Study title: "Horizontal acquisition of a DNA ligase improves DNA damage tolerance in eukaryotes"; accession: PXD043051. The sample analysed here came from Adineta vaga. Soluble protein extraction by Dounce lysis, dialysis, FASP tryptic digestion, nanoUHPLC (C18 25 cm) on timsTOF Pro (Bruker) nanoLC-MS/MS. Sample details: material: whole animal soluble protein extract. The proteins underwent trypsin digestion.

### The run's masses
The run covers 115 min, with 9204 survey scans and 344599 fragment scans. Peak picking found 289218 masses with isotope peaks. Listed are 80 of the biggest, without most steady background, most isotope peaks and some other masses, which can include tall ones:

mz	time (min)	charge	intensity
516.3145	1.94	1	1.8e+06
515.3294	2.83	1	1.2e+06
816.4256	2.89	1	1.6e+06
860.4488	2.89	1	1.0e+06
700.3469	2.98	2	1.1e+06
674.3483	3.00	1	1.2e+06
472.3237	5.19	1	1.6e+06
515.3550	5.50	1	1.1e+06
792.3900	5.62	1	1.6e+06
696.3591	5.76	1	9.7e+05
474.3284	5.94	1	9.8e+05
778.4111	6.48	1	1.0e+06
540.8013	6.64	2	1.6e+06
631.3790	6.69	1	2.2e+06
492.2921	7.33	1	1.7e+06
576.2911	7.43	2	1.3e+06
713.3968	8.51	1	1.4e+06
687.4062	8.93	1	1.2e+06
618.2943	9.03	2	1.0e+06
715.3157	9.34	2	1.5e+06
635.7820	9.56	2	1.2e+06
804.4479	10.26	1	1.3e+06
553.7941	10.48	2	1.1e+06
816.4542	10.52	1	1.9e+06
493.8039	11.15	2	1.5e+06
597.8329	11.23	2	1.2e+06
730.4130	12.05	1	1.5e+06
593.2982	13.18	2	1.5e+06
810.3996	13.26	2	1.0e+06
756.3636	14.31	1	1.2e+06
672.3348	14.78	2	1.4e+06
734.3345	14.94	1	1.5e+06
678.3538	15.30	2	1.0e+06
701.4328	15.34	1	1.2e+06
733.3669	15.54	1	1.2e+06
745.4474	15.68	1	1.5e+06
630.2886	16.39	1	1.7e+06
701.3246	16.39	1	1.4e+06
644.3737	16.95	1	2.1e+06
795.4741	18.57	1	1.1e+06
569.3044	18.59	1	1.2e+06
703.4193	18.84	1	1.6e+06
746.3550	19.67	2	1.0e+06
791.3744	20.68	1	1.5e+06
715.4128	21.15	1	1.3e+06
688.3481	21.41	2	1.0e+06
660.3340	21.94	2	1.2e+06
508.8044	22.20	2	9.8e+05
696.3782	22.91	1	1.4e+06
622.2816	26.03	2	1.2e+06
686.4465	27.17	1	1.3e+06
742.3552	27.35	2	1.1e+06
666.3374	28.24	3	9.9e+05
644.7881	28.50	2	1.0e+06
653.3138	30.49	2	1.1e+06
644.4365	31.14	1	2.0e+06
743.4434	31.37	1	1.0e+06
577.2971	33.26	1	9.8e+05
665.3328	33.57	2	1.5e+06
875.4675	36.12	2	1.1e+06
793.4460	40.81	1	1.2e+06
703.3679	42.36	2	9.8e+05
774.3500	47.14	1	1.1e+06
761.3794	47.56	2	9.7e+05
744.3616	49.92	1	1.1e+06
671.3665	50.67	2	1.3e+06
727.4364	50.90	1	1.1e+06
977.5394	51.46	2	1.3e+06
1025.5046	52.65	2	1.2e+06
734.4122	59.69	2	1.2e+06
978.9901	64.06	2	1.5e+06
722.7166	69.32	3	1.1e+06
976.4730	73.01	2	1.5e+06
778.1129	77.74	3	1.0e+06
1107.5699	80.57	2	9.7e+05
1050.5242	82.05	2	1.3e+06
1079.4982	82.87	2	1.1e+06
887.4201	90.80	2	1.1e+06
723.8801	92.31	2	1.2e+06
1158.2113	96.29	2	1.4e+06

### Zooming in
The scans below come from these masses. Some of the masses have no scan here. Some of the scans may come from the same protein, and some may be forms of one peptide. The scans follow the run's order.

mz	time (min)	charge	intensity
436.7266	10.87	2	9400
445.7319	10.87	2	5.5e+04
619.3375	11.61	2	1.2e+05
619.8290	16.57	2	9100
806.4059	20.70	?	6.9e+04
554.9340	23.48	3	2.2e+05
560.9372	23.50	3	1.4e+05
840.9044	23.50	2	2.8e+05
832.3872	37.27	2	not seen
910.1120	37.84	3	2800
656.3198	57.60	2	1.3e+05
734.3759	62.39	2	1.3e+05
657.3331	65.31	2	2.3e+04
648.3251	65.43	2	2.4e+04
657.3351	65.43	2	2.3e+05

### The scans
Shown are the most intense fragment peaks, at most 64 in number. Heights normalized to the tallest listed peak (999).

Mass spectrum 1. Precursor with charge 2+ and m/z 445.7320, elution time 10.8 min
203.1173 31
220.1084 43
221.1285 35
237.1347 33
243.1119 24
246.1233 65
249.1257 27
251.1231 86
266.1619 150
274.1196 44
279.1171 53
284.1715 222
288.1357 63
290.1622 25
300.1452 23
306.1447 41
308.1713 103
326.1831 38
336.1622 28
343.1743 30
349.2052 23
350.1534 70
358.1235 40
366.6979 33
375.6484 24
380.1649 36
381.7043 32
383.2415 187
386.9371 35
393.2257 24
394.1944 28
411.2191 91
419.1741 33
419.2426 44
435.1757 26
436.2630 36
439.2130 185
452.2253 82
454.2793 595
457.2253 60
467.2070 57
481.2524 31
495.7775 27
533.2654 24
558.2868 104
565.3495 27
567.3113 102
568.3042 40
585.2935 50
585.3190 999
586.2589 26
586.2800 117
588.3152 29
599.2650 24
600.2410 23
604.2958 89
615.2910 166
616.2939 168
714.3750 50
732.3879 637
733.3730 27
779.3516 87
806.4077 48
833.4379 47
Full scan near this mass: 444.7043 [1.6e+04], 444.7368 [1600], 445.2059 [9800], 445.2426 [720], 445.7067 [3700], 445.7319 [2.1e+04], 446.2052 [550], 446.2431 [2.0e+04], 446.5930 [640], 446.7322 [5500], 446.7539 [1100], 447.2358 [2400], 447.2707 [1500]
Top candidate: GTFMAVHK
Certainty: 0.99
Peak labels: 221.1285 (int(TF-CO)) | 237.1347 (int(VH)) | 249.1257 (int(TF)) | 251.1231 (int(FM-CO)) | 266.1619 (y2-H2O) | 279.1171 (int(FM)) | 284.1715 (y2) | 288.1357 (b3-H2O) | 306.1447 (b3) | 308.1713 (int(AVH)) | 350.1534 (int(FMA)) | 366.6979 (y6^2) | 380.1649 (int(TFM)) | 383.2415 (y3) | 419.1741 (b4-H2O) | 439.2130 (int(MAVH)) | 454.2793 (y4) | 585.3190 (y5) | 732.3879 (y6) | 833.4379 (y7)

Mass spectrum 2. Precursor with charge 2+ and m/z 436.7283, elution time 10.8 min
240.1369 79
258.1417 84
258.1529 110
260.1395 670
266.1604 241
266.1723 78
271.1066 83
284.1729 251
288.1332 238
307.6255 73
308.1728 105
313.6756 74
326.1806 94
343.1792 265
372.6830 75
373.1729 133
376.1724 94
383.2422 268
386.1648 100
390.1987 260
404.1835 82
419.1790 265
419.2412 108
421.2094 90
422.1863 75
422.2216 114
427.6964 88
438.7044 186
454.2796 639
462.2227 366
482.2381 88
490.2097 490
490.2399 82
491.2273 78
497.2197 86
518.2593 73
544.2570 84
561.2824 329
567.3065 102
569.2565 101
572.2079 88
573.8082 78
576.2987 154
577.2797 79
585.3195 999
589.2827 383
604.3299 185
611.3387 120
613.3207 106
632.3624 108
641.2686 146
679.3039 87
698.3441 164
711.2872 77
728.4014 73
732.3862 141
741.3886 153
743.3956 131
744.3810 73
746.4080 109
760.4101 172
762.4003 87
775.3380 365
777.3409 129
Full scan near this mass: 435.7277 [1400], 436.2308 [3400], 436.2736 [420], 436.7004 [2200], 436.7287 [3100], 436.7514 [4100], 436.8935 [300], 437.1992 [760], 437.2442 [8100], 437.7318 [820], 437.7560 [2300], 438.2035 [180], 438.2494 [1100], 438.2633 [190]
Compared with scan 1, this peptide measures about 18.01 Da lighter. Shared peaks include that scan's y2, y3, y4, y5 and y6. Shifted by that mass: that scan's b3 to 288.1332.
Top candidate: GT[-18.0106]FMAVHK
Certainty: 0.90
Peak labels: 260.1395 (a3) | 266.1604 (y2-H2O) | 284.1729 (y2) | 288.1332 (b3) | 308.1728 (int(AVH)) | 383.2422 (y3) | 419.1790 (b4) | 454.2796 (y4) | 490.2097 (b5) | 585.3195 (y5) | 589.2827 (b6) | 732.3862 (y6)

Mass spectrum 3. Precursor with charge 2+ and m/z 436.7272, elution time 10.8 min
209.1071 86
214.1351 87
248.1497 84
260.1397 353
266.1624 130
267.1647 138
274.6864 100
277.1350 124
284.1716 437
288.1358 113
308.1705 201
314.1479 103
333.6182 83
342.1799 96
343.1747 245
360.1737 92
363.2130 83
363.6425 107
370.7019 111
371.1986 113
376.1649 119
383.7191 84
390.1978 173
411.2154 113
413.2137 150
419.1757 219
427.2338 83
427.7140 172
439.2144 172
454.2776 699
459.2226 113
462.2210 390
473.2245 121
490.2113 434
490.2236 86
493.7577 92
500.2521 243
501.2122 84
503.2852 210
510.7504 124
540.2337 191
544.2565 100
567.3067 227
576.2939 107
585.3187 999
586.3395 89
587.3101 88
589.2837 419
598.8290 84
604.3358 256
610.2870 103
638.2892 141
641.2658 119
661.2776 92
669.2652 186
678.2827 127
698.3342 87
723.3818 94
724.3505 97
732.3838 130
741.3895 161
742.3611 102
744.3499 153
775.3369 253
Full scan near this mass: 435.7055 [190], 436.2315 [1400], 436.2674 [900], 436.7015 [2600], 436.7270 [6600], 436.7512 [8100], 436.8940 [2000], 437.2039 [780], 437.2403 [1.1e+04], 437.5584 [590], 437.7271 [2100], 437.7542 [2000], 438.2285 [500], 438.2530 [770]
Same precursor as scan 2 and at about the same time. Shared peaks include that scan's b3, b4, b5, b6, y2, y4, y5 and y6.
Top candidate: GT[-18.0106]FMAVHK
Certainty: 0.90
Peak labels: 260.1397 (a3) | 266.1624 (y2-H2O) | 284.1716 (y2) | 288.1358 (b3) | 308.1705 (int(AVH)) | 419.1757 (b4) | 439.2144 (int(MAVH)) | 454.2776 (y4) | 462.2210 (a5) | 490.2113 (b5) | 585.3187 (y5) | 589.2837 (b6) | 732.3838 (y6)

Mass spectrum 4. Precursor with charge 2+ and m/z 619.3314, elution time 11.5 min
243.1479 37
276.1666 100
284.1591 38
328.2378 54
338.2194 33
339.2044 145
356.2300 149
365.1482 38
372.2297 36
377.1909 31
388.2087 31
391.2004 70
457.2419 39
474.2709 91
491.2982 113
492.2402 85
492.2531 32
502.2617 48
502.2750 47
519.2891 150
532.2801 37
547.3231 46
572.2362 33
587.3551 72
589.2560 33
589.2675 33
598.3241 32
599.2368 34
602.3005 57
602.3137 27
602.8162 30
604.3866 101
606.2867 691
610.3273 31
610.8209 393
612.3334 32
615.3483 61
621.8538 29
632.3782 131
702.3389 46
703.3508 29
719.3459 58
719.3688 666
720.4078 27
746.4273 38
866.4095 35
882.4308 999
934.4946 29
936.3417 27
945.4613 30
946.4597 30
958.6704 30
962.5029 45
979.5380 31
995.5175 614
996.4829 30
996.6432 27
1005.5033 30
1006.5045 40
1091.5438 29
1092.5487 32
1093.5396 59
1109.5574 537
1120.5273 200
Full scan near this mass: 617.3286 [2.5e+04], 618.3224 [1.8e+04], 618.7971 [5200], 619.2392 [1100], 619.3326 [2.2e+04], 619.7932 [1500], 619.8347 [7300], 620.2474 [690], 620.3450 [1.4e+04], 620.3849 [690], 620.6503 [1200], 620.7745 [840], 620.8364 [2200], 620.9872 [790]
Top candidate: KNLYINSETR
Certainty: 0.99
Peak labels: 243.1479 (b2) | 276.1666 (y2) | 328.2378 (a3) | 338.2194 (b3-H2O) | 339.2044 (b3-NH3) | 356.2300 (b3) | 391.2004 (int(NLY)) | 491.2982 (a4) | 492.2402 (y4) | 502.2617 (b4-NH3) | 519.2891 (b4) | 532.2801 (b9^2) | 589.2560 (y5-NH3) | 604.3866 (a5) | 606.2867 (y5) | 610.3273 (precursor-H2O^2) | 610.8209 (precursor-NH3^2) | 615.3483 (b5-NH3) | 632.3782 (b5) | 702.3389 (y6-NH3) | 719.3688 (y6) | 746.4273 (b6) | 882.4308 (y7) | 934.4946 (a8) | 945.4613 (b8-NH3) | 946.4597 (b8-NH3 iso1) | 962.5029 (b8) | 995.5175 (y8) | 1091.5438 (y9-H2O) | 1092.5487 (y9-NH3) | 1109.5574 (y9)

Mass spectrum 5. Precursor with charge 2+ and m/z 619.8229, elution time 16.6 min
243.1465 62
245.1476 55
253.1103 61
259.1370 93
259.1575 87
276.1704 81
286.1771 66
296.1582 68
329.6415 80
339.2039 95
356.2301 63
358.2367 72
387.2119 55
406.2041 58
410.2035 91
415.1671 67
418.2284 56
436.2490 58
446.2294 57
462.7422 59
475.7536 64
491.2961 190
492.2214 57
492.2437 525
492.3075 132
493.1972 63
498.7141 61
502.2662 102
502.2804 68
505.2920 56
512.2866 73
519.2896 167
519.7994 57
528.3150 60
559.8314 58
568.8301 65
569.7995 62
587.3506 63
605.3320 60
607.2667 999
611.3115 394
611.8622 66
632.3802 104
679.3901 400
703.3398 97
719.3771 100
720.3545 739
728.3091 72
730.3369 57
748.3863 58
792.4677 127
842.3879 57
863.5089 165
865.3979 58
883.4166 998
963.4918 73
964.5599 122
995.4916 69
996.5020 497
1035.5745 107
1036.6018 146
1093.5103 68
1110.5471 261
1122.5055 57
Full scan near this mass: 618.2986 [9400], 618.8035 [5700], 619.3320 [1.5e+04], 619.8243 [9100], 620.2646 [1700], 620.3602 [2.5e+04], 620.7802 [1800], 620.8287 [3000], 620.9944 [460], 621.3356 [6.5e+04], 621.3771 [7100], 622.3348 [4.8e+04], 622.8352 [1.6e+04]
Relative to scan 4, this peptide measures about 0.98 Da heavier. Shared peaks include scan 4's b2, b3, b4, b5, y2 and y4. Shifted by that mass: scan 4's b8 to 963.4918, y5 to 607.2667, y6 to 720.3545, y7 to 883.4166, y8 to 996.5020.
Top candidate: KNLYIN[+0.9840]SETR
Certainty: 0.99
Peak labels: 243.1465 (b2) | 259.1370 (y2-NH3) | 276.1704 (y2) | 339.2039 (b3-NH3) | 356.2301 (b3) | 491.2961 (a4) | 492.2437 (y4) | 502.2662 (b4-NH3) | 519.2896 (b4) | 607.2667 (y5) | 611.3115 (precursor-NH3^2) | 632.3802 (b5) | 720.3545 (y6) | 865.3979 (y7-H2O) | 883.4166 (y7) | 963.4918 (b8) | 996.5020 (y8) | 1093.5103 (y9-NH3) | 1110.5471 (y9)

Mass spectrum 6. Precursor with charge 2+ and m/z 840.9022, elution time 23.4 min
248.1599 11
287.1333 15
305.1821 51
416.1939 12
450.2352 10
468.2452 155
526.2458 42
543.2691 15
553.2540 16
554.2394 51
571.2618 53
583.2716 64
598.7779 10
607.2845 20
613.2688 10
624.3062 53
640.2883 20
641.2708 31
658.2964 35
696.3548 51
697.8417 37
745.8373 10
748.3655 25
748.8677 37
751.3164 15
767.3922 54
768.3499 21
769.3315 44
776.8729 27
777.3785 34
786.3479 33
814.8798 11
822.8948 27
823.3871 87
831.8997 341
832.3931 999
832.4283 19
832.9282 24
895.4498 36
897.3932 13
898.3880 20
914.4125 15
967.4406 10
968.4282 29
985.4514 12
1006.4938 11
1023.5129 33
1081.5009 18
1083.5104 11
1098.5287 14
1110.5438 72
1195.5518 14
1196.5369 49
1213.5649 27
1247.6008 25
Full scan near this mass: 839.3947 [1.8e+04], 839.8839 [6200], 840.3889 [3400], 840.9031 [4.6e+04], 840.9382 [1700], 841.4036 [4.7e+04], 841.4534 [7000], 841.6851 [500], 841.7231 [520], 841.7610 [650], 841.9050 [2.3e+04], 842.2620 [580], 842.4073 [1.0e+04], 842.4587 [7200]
Top candidate: QGTFHSQQALDYGTK
Certainty: 0.99
Peak labels: 248.1599 (y2) | 287.1333 (b3) | 305.1821 (y3) | 416.1939 (b4-H2O) | 450.2352 (y4-H2O) | 468.2452 (y4) | 543.2691 (a5) | 553.2540 (b5-H2O) | 554.2394 (b5-NH3) | 571.2618 (b5) | 583.2716 (y5) | 598.7779 (b11-NH3^2) | 607.2845 (b11^2) | 624.3062 (y11^2) | 640.2883 (b6-H2O) | 641.2708 (b6-NH3) | 658.2964 (b6) | 696.3548 (y6) | 697.8417 (y12^2) | 748.3655 (y13^2) | 748.8677 (y13^2 iso1) | 767.3922 (y7) | 768.3499 (b7-H2O) | 769.3315 (b7-NH3) | 776.8729 (y14^2) | 777.3785 (y14^2 iso1) | 786.3479 (b7) | 831.8997 (precursor-H2O^2) | 832.3931 (precursor-NH3^2) | 895.4498 (y8) | 897.3932 (b8-NH3) | 914.4125 (b8) | 967.4406 (b9-H2O) | 968.4282 (b9-NH3) | 985.4514 (b9) | 1006.4938 (y9-NH3) | 1023.5129 (y9) | 1081.5009 (b10-NH3) | 1098.5287 (b10) | 1110.5438 (y10) | 1195.5518 (b11-H2O) | 1196.5369 (b11-NH3) | 1213.5649 (b11) | 1247.6008 (y11)

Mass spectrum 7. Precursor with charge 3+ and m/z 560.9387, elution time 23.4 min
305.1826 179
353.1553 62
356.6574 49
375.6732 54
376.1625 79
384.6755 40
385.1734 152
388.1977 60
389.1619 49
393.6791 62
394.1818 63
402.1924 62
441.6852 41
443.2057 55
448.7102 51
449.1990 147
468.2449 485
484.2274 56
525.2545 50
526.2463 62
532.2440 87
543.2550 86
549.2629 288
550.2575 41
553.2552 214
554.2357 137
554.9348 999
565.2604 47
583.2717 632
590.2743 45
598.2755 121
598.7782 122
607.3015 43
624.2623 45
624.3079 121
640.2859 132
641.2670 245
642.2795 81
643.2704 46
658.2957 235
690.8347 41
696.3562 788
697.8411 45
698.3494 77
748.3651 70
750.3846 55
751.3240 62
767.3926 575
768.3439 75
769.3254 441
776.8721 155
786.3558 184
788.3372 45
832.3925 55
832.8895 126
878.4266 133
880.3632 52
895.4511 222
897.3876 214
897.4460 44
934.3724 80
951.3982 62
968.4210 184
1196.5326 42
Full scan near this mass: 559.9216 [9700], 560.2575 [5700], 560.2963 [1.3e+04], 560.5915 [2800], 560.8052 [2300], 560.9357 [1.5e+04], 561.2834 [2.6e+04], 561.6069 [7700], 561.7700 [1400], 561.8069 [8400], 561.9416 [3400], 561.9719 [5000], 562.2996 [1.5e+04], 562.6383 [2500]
Same neutral mass as scan 6, in a different charge state and at about the same time. Shared peaks include that scan's y5, y6, y7, y8, y11^2, y12^2, y13^2 and y14^2.
Top candidate: QGTFHSQQALDYGTK
Certainty: 0.99
Peak labels: 305.1826 (y3) | 353.1553 (int(HSQ)) | 384.6755 (b7-H2O^2) | 393.6791 (b7^2) | 394.1818 (b7^2 iso1) | 443.2057 (int(GTFH)) | 448.7102 (b8-H2O^2) | 449.1990 (b8-NH3^2) | 468.2449 (y4) | 484.2274 (b9-H2O^2) | 553.2552 (b5-H2O) | 554.2357 (b5-NH3) | 554.9348 (precursor-H2O^3) | 565.2604 (y5-H2O) | 583.2717 (y5) | 598.2755 (b11-H2O^2) | 598.7782 (b11-NH3^2) | 624.3079 (y11^2) | 640.2859 (b6-H2O) | 641.2670 (b6-NH3) | 658.2957 (b6) | 696.3562 (y6) | 697.8411 (y12^2) | 748.3651 (y13^2) | 767.3926 (y7) | 768.3439 (b7-H2O) | 769.3254 (b7-NH3) | 776.8721 (y14^2) | 786.3558 (b7) | 878.4266 (y8-NH3) | 895.4511 (y8) | 897.3876 (b8-NH3) | 968.4210 (b9-NH3) | 1196.5326 (b11-NH3)

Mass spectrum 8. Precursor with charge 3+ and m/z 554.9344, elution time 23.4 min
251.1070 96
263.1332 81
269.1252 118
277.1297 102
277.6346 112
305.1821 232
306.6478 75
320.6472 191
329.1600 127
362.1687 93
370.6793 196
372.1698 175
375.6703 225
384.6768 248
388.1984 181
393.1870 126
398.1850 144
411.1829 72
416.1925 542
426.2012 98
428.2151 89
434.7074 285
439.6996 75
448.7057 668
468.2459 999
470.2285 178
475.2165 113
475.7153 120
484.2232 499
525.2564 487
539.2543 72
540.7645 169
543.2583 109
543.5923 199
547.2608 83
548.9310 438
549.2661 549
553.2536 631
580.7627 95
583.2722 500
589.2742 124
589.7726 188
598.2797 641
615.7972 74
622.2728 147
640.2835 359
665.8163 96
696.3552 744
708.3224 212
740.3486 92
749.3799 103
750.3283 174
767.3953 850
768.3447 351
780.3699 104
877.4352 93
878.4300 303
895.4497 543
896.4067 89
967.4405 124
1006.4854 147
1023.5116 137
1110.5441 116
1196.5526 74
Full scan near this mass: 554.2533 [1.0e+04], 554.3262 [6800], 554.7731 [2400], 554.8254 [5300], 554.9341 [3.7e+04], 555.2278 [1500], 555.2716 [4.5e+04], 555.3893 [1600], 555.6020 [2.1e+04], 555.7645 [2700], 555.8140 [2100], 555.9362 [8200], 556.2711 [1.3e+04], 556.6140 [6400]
Compared with scan 6, this peptide measures about 18.01 Da lighter. Shared peaks include scan 6's y3, y4, y5, y6, y7, y8, y9 and y10. Shifted by that mass: scan 6's b3 to 269.1252, b5 to 553.2536, b6 to 640.2835, b7 to 768.3447, b8 to 896.4067.
Top candidate: QGT[-18.0106]FHSQQALDYGTK
Certainty: 0.80
Peak labels: 269.1252 (b3) | 277.1297 (b5^2) | 305.1821 (y3) | 320.6472 (b6^2) | 372.1698 (int(FHS)) | 375.6703 (b7-H2O^2) | 384.6768 (b7^2) | 388.1984 (a4) | 398.1850 (b4-H2O) | 416.1925 (b4) | 428.2151 (int(QALD)) | 439.6996 (b8-H2O^2) | 448.7057 (b8^2) | 468.2459 (y4) | 475.2165 (b9-H2O^2) | 475.7153 (b9-NH3^2) | 484.2232 (b9^2) | 525.2564 (a5) | 540.7645 (b10^2) | 547.2608 (y10-NH3^2) | 548.9310 (precursor-H2O^3) | 549.2661 (precursor-H2O^3 iso1) | 553.2536 (b5) | 583.2722 (y5) | 589.2742 (b11-H2O^2) | 598.2797 (b11^2) | 615.7972 (y11-NH3^2) | 622.2728 (b6-H2O) | 640.2835 (b6) | 696.3552 (y6) | 708.3224 (b13^2) | 740.3486 (a7) | 749.3799 (y7-H2O) | 750.3283 (b7-H2O) | 767.3953 (y7) | 768.3447 (b7) | 877.4352 (y8-H2O) | 878.4300 (y8-NH3) | 895.4497 (y8) | 896.4067 (b8) | 967.4405 (b9) | 1006.4854 (y9-NH3) | 1023.5116 (y9) | 1110.5441 (y10)

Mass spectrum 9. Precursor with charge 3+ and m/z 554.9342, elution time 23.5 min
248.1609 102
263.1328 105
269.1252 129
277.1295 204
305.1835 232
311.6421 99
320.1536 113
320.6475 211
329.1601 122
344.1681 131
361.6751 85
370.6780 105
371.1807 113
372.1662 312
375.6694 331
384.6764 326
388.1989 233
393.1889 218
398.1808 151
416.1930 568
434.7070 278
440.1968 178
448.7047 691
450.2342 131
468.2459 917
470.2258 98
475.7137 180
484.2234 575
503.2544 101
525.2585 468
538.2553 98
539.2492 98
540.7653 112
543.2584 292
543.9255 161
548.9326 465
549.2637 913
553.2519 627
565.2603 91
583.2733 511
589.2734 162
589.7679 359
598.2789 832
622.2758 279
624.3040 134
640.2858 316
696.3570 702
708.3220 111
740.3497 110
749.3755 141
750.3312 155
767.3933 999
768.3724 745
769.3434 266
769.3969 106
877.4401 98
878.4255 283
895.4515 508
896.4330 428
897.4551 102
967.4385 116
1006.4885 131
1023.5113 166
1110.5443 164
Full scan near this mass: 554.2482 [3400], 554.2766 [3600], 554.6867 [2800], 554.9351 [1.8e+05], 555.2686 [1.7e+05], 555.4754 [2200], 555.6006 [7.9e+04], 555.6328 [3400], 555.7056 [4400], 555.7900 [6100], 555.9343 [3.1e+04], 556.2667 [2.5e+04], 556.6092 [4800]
Compared with scan 6, the neutral mass is about 18.01 Da lighter. Recurring here: scan 6's y4, y5, y6, y7, y8, y9, y10 and y11^2. Moved by the same mass, divided by the ion's charge: that scan's b3 to 269.1252, b5 to 553.2519, b6 to 640.2858, b9 to 967.4385, b11^2 to 598.2789.
Top candidate: QGT[-18.0106]FHSQQALDYGTK
Certainty: 0.85
Peak labels: 248.1609 (y2) | 269.1252 (b3) | 277.1295 (b5^2) | 305.1835 (y3) | 311.6421 (b6-H2O^2) | 320.6475 (b6^2) | 372.1662 (int(FHS)) | 375.6694 (b7-H2O^2) | 384.6764 (b7^2) | 388.1989 (a4) | 398.1808 (b4-H2O) | 416.1930 (b4) | 448.7047 (b8^2) | 450.2342 (y4-H2O) | 468.2459 (y4) | 475.7137 (b9-NH3^2) | 484.2234 (b9^2) | 503.2544 (y9-H2O^2) | 525.2585 (a5) | 540.7653 (b10^2) | 548.9326 (precursor-H2O^3) | 549.2637 (precursor-NH3^3) | 553.2519 (b5) | 565.2603 (y5-H2O) | 583.2733 (y5) | 589.2734 (b11-H2O^2) | 589.7679 (b11-NH3^2) | 598.2789 (b11^2) | 622.2758 (b6-H2O) | 624.3040 (y11^2) | 640.2858 (b6) | 696.3570 (y6) | 708.3220 (b13^2) | 750.3312 (b7-H2O) | 767.3933 (y7) | 877.4401 (y8-H2O) | 878.4255 (y8-NH3) | 895.4515 (y8) | 967.4385 (b9) | 1006.4885 (y9-NH3) | 1023.5113 (y9) | 1110.5443 (y10)

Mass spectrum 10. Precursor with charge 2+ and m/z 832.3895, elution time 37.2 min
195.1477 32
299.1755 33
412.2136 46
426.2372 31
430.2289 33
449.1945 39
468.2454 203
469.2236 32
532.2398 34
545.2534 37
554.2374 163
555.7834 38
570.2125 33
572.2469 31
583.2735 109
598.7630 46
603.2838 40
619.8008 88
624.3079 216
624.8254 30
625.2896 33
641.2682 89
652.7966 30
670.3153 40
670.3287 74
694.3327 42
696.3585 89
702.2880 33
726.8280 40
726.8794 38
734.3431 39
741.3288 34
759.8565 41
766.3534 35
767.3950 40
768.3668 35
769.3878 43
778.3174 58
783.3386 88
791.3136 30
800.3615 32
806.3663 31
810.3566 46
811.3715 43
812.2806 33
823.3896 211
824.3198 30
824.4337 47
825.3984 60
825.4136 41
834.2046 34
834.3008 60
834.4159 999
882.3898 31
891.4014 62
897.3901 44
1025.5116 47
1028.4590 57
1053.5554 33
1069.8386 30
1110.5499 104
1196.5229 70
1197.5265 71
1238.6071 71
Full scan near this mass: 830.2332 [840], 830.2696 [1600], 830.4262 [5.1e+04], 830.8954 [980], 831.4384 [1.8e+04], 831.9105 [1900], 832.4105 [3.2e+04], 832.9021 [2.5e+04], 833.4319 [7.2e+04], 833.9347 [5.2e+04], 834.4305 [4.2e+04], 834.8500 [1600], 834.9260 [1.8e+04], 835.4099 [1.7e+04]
Compared with scan 6, this peptide measures about 17.03 Da lighter. Shared peaks include that scan's y4, y5, y6, y7, y10 and y11^2. Moved by the same mass, divided by the ion's charge: that scan's b5 to 554.2374, b6 to 641.2682, b8 to 897.3901, b11 to 1196.5229, b11^2 to 598.7630.
Top candidate: [-17.0265]-QGTFHSQQALDYGTK
Certainty: 0.99
Peak labels: 449.1945 (b8^2) | 468.2454 (y4) | 554.2374 (b5) | 555.7834 (y10^2) | 583.2735 (y5) | 598.7630 (b11^2) | 624.3079 (y11^2) | 641.2682 (b6) | 696.3585 (y6) | 767.3950 (y7) | 768.3668 (y14-NH3^2) | 823.3896 (precursor-H2O^2) | 897.3901 (b8) | 1110.5499 (y10) | 1196.5229 (b11) | 1197.5265 (b11 iso1)

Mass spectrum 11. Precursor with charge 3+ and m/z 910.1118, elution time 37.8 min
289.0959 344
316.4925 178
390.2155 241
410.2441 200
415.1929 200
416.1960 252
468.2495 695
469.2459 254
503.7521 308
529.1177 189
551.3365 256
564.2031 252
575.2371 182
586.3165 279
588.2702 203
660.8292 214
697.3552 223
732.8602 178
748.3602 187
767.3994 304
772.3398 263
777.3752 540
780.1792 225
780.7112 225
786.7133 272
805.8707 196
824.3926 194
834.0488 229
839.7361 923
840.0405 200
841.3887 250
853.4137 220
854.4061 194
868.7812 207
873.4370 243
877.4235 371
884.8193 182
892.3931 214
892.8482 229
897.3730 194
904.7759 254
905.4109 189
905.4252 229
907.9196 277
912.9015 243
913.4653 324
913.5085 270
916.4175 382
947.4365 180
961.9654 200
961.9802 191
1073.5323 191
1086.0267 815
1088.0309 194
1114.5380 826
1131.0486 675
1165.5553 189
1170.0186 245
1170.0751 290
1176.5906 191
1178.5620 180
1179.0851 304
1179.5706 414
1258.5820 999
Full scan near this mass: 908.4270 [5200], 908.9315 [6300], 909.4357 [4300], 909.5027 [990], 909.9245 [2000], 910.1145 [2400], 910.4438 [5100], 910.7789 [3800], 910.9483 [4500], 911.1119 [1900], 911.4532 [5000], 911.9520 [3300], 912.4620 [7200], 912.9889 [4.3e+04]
Top candidate: VIC[+57.0215]QGFTGK[+57.0215]QGTFHSQQALDYGTK
Certainty: 0.30
Also possible: VIC[+57.0215]QGFTGKQGTFH[+57.0215]SQQALDYGTK, probability 0.05
Positional isomers that this scan does not fully resolve.
Peak labels under the best match: 415.1929 (int(SQQA)) | 468.2495 (y4) | 503.7521 (y9-NH3^2) | 732.8602 (b13-NH3^2) | 748.3602 (y13^2) | 767.3994 (y7) | 853.4137 (b15^2) | 961.9654 (y17^2) | 1073.5323 (b19^2) | 1086.0267 (y19^2) | 1114.5380 (y20^2) | 1131.0486 (b20^2) | 1170.0751 (y21-NH3^2) | 1176.5906 (b10) | 1178.5620 (y21^2) | 1258.5820 (y22^2)

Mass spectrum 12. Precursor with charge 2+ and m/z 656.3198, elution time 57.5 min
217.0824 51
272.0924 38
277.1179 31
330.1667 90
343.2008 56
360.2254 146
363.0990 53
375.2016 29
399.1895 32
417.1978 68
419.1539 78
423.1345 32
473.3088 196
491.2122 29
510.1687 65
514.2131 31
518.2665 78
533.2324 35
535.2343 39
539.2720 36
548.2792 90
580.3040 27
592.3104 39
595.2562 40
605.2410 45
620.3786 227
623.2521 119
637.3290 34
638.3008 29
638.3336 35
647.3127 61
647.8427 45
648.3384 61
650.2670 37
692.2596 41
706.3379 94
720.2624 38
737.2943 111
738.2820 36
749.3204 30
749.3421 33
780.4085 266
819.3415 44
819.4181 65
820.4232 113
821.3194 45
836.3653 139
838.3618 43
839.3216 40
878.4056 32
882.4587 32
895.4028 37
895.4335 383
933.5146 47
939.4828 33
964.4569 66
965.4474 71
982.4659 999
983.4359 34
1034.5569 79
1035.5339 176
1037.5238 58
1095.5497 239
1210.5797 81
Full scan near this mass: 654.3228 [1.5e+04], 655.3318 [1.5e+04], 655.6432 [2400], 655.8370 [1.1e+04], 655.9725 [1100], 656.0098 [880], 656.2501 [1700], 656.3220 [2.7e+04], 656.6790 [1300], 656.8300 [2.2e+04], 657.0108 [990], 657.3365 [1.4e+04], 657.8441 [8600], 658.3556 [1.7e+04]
Top candidate: TDISDC[+57.0215]FLNVK
Certainty: 0.99
Peak labels: 217.0824 (b2) | 330.1667 (b3) | 343.2008 (y3-NH3) | 360.2254 (y3) | 363.0990 (int(SDC[+57.0215])) | 375.2016 (int(FLN)) | 399.1895 (b4-H2O) | 417.1978 (b4) | 423.1345 (int(DC[+57.0215]F)) | 473.3088 (y4) | 510.1687 (int(SDC[+57.0215]F)) | 514.2131 (b5-H2O) | 535.2343 (int(C[+57.0215]FLN)) | 539.2720 (y9-H2O^2) | 548.2792 (y9^2) | 620.3786 (y5) | 647.3127 (precursor-H2O^2) | 692.2596 (b6) | 780.4085 (y6) | 821.3194 (b7-H2O) | 839.3216 (b7) | 878.4056 (y7-NH3) | 895.4335 (y7) | 964.4569 (y8-H2O) | 965.4474 (y8-NH3) | 982.4659 (y8) | 1095.5497 (y9) | 1210.5797 (y10)

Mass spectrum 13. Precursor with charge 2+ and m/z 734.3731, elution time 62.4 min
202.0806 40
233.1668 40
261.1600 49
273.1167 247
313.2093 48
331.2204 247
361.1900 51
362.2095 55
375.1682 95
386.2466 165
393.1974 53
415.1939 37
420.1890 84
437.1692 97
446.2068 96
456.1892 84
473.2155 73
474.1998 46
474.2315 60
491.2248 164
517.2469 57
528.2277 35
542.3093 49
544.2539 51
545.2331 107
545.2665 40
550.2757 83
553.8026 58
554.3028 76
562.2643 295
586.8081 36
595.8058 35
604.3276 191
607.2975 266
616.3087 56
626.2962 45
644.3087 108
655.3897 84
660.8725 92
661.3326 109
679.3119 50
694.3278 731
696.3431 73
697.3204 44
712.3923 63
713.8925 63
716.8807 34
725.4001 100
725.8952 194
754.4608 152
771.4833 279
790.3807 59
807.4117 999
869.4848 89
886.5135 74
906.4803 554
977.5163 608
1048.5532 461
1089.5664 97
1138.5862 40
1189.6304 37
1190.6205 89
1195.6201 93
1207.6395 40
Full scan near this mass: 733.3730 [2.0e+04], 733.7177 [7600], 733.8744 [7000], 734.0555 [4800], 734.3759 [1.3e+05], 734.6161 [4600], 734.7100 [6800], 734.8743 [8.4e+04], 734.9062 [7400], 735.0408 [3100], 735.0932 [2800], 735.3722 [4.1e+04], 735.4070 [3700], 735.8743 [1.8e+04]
Top candidate: SNAFAAVISGNFNR
Certainty: 0.99
Peak labels: 202.0806 (b2) | 273.1167 (b3) | 361.1900 (int(AFAA)) | 420.1890 (b4) | 473.2155 (b5-H2O) | 474.1998 (b5-NH3) | 491.2248 (b5) | 544.2539 (b6-H2O) | 545.2331 (b6-NH3) | 550.2757 (y4) | 562.2643 (b6) | 607.2975 (y5) | 644.3087 (b7-NH3) | 661.3326 (b7) | 694.3278 (y6) | 790.3807 (y7-NH3) | 807.4117 (y7) | 906.4803 (y8) | 977.5163 (y9) | 1048.5532 (y10) | 1195.6201 (y11)
Probably mixed in: FLTGYDVLLDRR (2+), giving 261.1600 (b2) | 331.2204 (y2) | 362.2095 (b3) | 697.3204 (b6) | 771.4833 (y6) | 886.5135 (y7) | 1207.6395 (y10)

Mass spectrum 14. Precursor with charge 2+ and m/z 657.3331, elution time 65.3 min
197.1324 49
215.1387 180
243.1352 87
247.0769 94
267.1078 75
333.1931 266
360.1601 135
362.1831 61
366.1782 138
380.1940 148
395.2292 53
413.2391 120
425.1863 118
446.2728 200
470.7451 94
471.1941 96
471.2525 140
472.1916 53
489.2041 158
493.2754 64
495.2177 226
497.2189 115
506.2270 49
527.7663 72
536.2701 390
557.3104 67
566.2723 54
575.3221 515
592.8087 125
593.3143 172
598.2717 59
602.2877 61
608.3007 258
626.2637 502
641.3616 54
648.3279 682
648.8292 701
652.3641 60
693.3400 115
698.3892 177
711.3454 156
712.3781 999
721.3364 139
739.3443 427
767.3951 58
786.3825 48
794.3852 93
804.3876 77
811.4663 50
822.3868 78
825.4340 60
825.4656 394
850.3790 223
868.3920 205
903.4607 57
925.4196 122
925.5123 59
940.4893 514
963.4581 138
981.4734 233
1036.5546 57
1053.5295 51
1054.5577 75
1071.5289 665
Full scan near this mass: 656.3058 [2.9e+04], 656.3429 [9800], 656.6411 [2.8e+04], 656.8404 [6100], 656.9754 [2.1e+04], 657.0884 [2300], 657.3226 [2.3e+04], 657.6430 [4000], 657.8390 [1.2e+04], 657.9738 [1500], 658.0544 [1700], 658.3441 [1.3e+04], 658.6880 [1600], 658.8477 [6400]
Top candidate: EIMN[+0.9840]IHELWK
Certainty: 0.99
Peak labels: 215.1387 (a2) | 243.1352 (b2) | 247.0769 (int(MN[+0.9840])) | 267.1078 (int(HE)) | 333.1931 (y2) | 360.1601 (int(IMN[+0.9840])) | 362.1831 (int(IHE-H2O)) | 366.1782 (int(N[+0.9840]IH)) | 380.1940 (int(IHE)) | 413.2391 (y6^2) | 446.2728 (y3) | 470.7451 (y7^2) | 471.1941 (b4-H2O) | 489.2041 (b4) | 493.2754 (int(IHEL)) | 495.2177 (int(N[+0.9840]IHE)) | 497.2189 (int(MN[+0.9840]IH)) | 536.2701 (y8^2) | 557.3104 (y4-H2O) | 566.2723 (int(HELW)) | 575.3221 (y4) | 592.8087 (y9^2) | 593.3143 (y9^2 iso1) | 602.2877 (b5) | 648.3279 (precursor-H2O^2) | 648.8292 (precursor-NH3^2) | 712.3781 (y5) | 721.3364 (b6-H2O) | 739.3443 (b6) | 825.4656 (y6) | 850.3790 (b7-H2O) | 868.3920 (b7) | 940.4893 (y7) | 963.4581 (b8-H2O) | 981.4734 (b8) | 1053.5295 (y8-H2O) | 1071.5289 (y8)

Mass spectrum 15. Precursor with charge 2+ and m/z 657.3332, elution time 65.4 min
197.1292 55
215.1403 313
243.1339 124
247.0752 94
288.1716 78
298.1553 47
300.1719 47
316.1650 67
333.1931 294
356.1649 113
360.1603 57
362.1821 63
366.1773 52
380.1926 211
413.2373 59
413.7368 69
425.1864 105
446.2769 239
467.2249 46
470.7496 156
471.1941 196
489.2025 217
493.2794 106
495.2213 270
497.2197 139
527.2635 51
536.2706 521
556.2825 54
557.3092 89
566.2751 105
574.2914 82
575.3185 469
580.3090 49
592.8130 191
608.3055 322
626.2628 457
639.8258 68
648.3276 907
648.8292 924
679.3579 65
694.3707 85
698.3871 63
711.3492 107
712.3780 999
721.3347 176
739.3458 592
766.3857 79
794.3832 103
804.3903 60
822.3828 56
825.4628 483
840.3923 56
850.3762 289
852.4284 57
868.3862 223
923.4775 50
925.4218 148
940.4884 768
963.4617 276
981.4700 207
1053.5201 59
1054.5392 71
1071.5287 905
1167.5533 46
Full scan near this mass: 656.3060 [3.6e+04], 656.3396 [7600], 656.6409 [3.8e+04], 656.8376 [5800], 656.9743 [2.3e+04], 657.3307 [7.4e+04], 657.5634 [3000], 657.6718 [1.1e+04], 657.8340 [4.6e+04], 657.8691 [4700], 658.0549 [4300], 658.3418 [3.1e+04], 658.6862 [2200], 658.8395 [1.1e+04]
The same precursor as scan 14 and at about the same time. Recurring here: that scan's y5, y6, y6^2, y7, y7^2, y8, y8^2 and y9^2.
Top candidate: EIMN[+0.9840]IHELWK
Certainty: 0.99
Peak labels: 215.1403 (a2) | 243.1339 (b2) | 247.0752 (int(MN[+0.9840])) | 300.1719 (int(LW)) | 316.1650 (y2-NH3) | 333.1931 (y2) | 356.1649 (b3-H2O) | 360.1603 (int(IMN[+0.9840])) | 362.1821 (int(IHE-H2O)) | 366.1773 (int(N[+0.9840]IH)) | 380.1926 (int(IHE)) | 413.2373 (y6^2) | 446.2769 (y3) | 470.7496 (y7^2) | 471.1941 (b4-H2O) | 489.2025 (b4) | 493.2794 (int(IHEL)) | 495.2213 (int(N[+0.9840]IHE)) | 497.2197 (int(MN[+0.9840]IH)) | 527.2635 (y8-H2O^2) | 536.2706 (y8^2) | 557.3092 (y4-H2O) | 566.2751 (int(HELW)) | 575.3185 (y4) | 592.8130 (y9^2) | 648.3276 (precursor-H2O^2) | 648.8292 (precursor-H2O^2 iso1) | 694.3707 (y5-H2O) | 711.3492 (a6) | 712.3780 (y5) | 721.3347 (b6-H2O) | 739.3458 (b6) | 825.4628 (y6) | 840.3923 (a7) | 850.3762 (b7-H2O) | 868.3862 (b7) | 940.4884 (y7) | 963.4617 (b8-H2O) | 981.4700 (b8) | 1053.5201 (y8-H2O) | 1071.5287 (y8) | 1167.5533 (b9)

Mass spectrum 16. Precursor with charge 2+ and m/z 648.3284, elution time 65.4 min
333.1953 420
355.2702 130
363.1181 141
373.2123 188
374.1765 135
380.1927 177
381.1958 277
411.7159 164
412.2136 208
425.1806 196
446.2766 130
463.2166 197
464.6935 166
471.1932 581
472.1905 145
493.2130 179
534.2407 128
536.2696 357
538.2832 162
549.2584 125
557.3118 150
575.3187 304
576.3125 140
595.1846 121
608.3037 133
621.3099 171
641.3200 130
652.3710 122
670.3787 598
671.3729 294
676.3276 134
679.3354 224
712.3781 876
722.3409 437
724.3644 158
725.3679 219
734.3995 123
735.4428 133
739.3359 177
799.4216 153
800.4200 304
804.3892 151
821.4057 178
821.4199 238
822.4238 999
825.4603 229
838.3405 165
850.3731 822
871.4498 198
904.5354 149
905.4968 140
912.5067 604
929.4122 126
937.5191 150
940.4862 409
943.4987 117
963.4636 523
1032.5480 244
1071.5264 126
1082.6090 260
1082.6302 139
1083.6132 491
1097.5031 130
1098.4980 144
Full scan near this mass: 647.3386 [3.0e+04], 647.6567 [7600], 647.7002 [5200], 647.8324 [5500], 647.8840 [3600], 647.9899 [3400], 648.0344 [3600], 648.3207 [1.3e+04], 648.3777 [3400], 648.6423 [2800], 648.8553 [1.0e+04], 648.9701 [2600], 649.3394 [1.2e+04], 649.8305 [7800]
Relative to scan 14, the neutral mass is about 18.01 Da lighter. The peaks in common include that scan's y2, y3, y4, y5 and y6. Moved by the same mass: scan 14's b4 to 471.1932, b7 to 850.3731, b8 to 963.4636.
Top candidate: EIMN[-17.0265]IHELWK
Certainty: 0.85
Peak labels: 333.1953 (y2) | 374.1765 (b3) | 380.1927 (int(IHE)) | 446.2766 (y3) | 471.1932 (b4) | 557.3118 (y4-H2O) | 575.3187 (y4) | 712.3781 (y5) | 825.4603 (y6) | 850.3731 (b7) | 963.4636 (b8)

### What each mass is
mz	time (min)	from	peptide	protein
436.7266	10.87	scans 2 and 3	GT[-18.0106]FMAVHK	BTB domain-containing protein (A0A815DCH5)
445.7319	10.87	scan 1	GTFMAVHK	BTB domain-containing protein (A0A815DCH5)
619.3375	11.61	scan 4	KNLYINSETR	a variant or close relative of Succinate--CoA ligase [ADP/GDP-forming] subunit alpha, mitochondrial (A0A815P1R3)
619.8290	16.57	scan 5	KNLYIN[+0.9840]SETR	a variant or close relative of Succinate--CoA ligase [ADP/GDP-forming] subunit alpha, mitochondrial (A0A815P1R3)
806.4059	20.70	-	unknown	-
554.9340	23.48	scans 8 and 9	QGT[-18.0106]FHSQQALDYGTK	Succinate--CoA ligase [ADP/GDP-forming] subunit alpha, mitochondrial (A0A815P1R3)
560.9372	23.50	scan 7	QGTFHSQQALDYGTK	Succinate--CoA ligase [ADP/GDP-forming] subunit alpha, mitochondrial (A0A815P1R3)
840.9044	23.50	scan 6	QGTFHSQQALDYGTK	Succinate--CoA ligase [ADP/GDP-forming] subunit alpha, mitochondrial (A0A815P1R3)
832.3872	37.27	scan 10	[-17.0265]-QGTFHSQQALDYGTK	Succinate--CoA ligase [ADP/GDP-forming] subunit alpha, mitochondrial (A0A815P1R3)
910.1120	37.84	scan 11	VIC[+57.0215]QGFTGK[+57.0215]QGTFHSQQALDYGTK (only a guess)	Succinate--CoA ligase [ADP/GDP-forming] subunit alpha, mitochondrial (A0A815P1R3), if the peptide is right
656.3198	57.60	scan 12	TDISDC[+57.0215]FLNVK	BTB domain-containing protein (A0A815DCH5)
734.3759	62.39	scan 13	SNAFAAVISGNFNR	BTB domain-containing protein (A0A815DCH5)
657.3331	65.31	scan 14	EIMN[+0.9840]IHELWK	BTB domain-containing protein (A0A815DCH5)
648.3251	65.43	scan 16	EIMN[-17.0265]IHELWK	BTB domain-containing protein (A0A815DCH5)
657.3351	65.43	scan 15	EIMN[+0.9840]IHELWK	BTB domain-containing protein (A0A815DCH5)

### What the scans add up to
- Scans 1, 2, 3, 12, 13, 14, 15 and 16: 4 peptides of BTB domain-containing protein (BJG266_LOCUS9302, A0A815DCH5, Adineta steineri). These scans cover residues 90-108, 115-128 and 238-247 of its 283 residues.
- Scans 4, 5, 6, 7, 9 and 10: 2 peptides of Succinate--CoA ligase [ADP/GDP-forming] subunit alpha, mitochondrial (EDS130_LOCUS38964, A0A815P1R3, Adineta ricciae) or of its close relatives. Scans 8 and 11 may belong here too.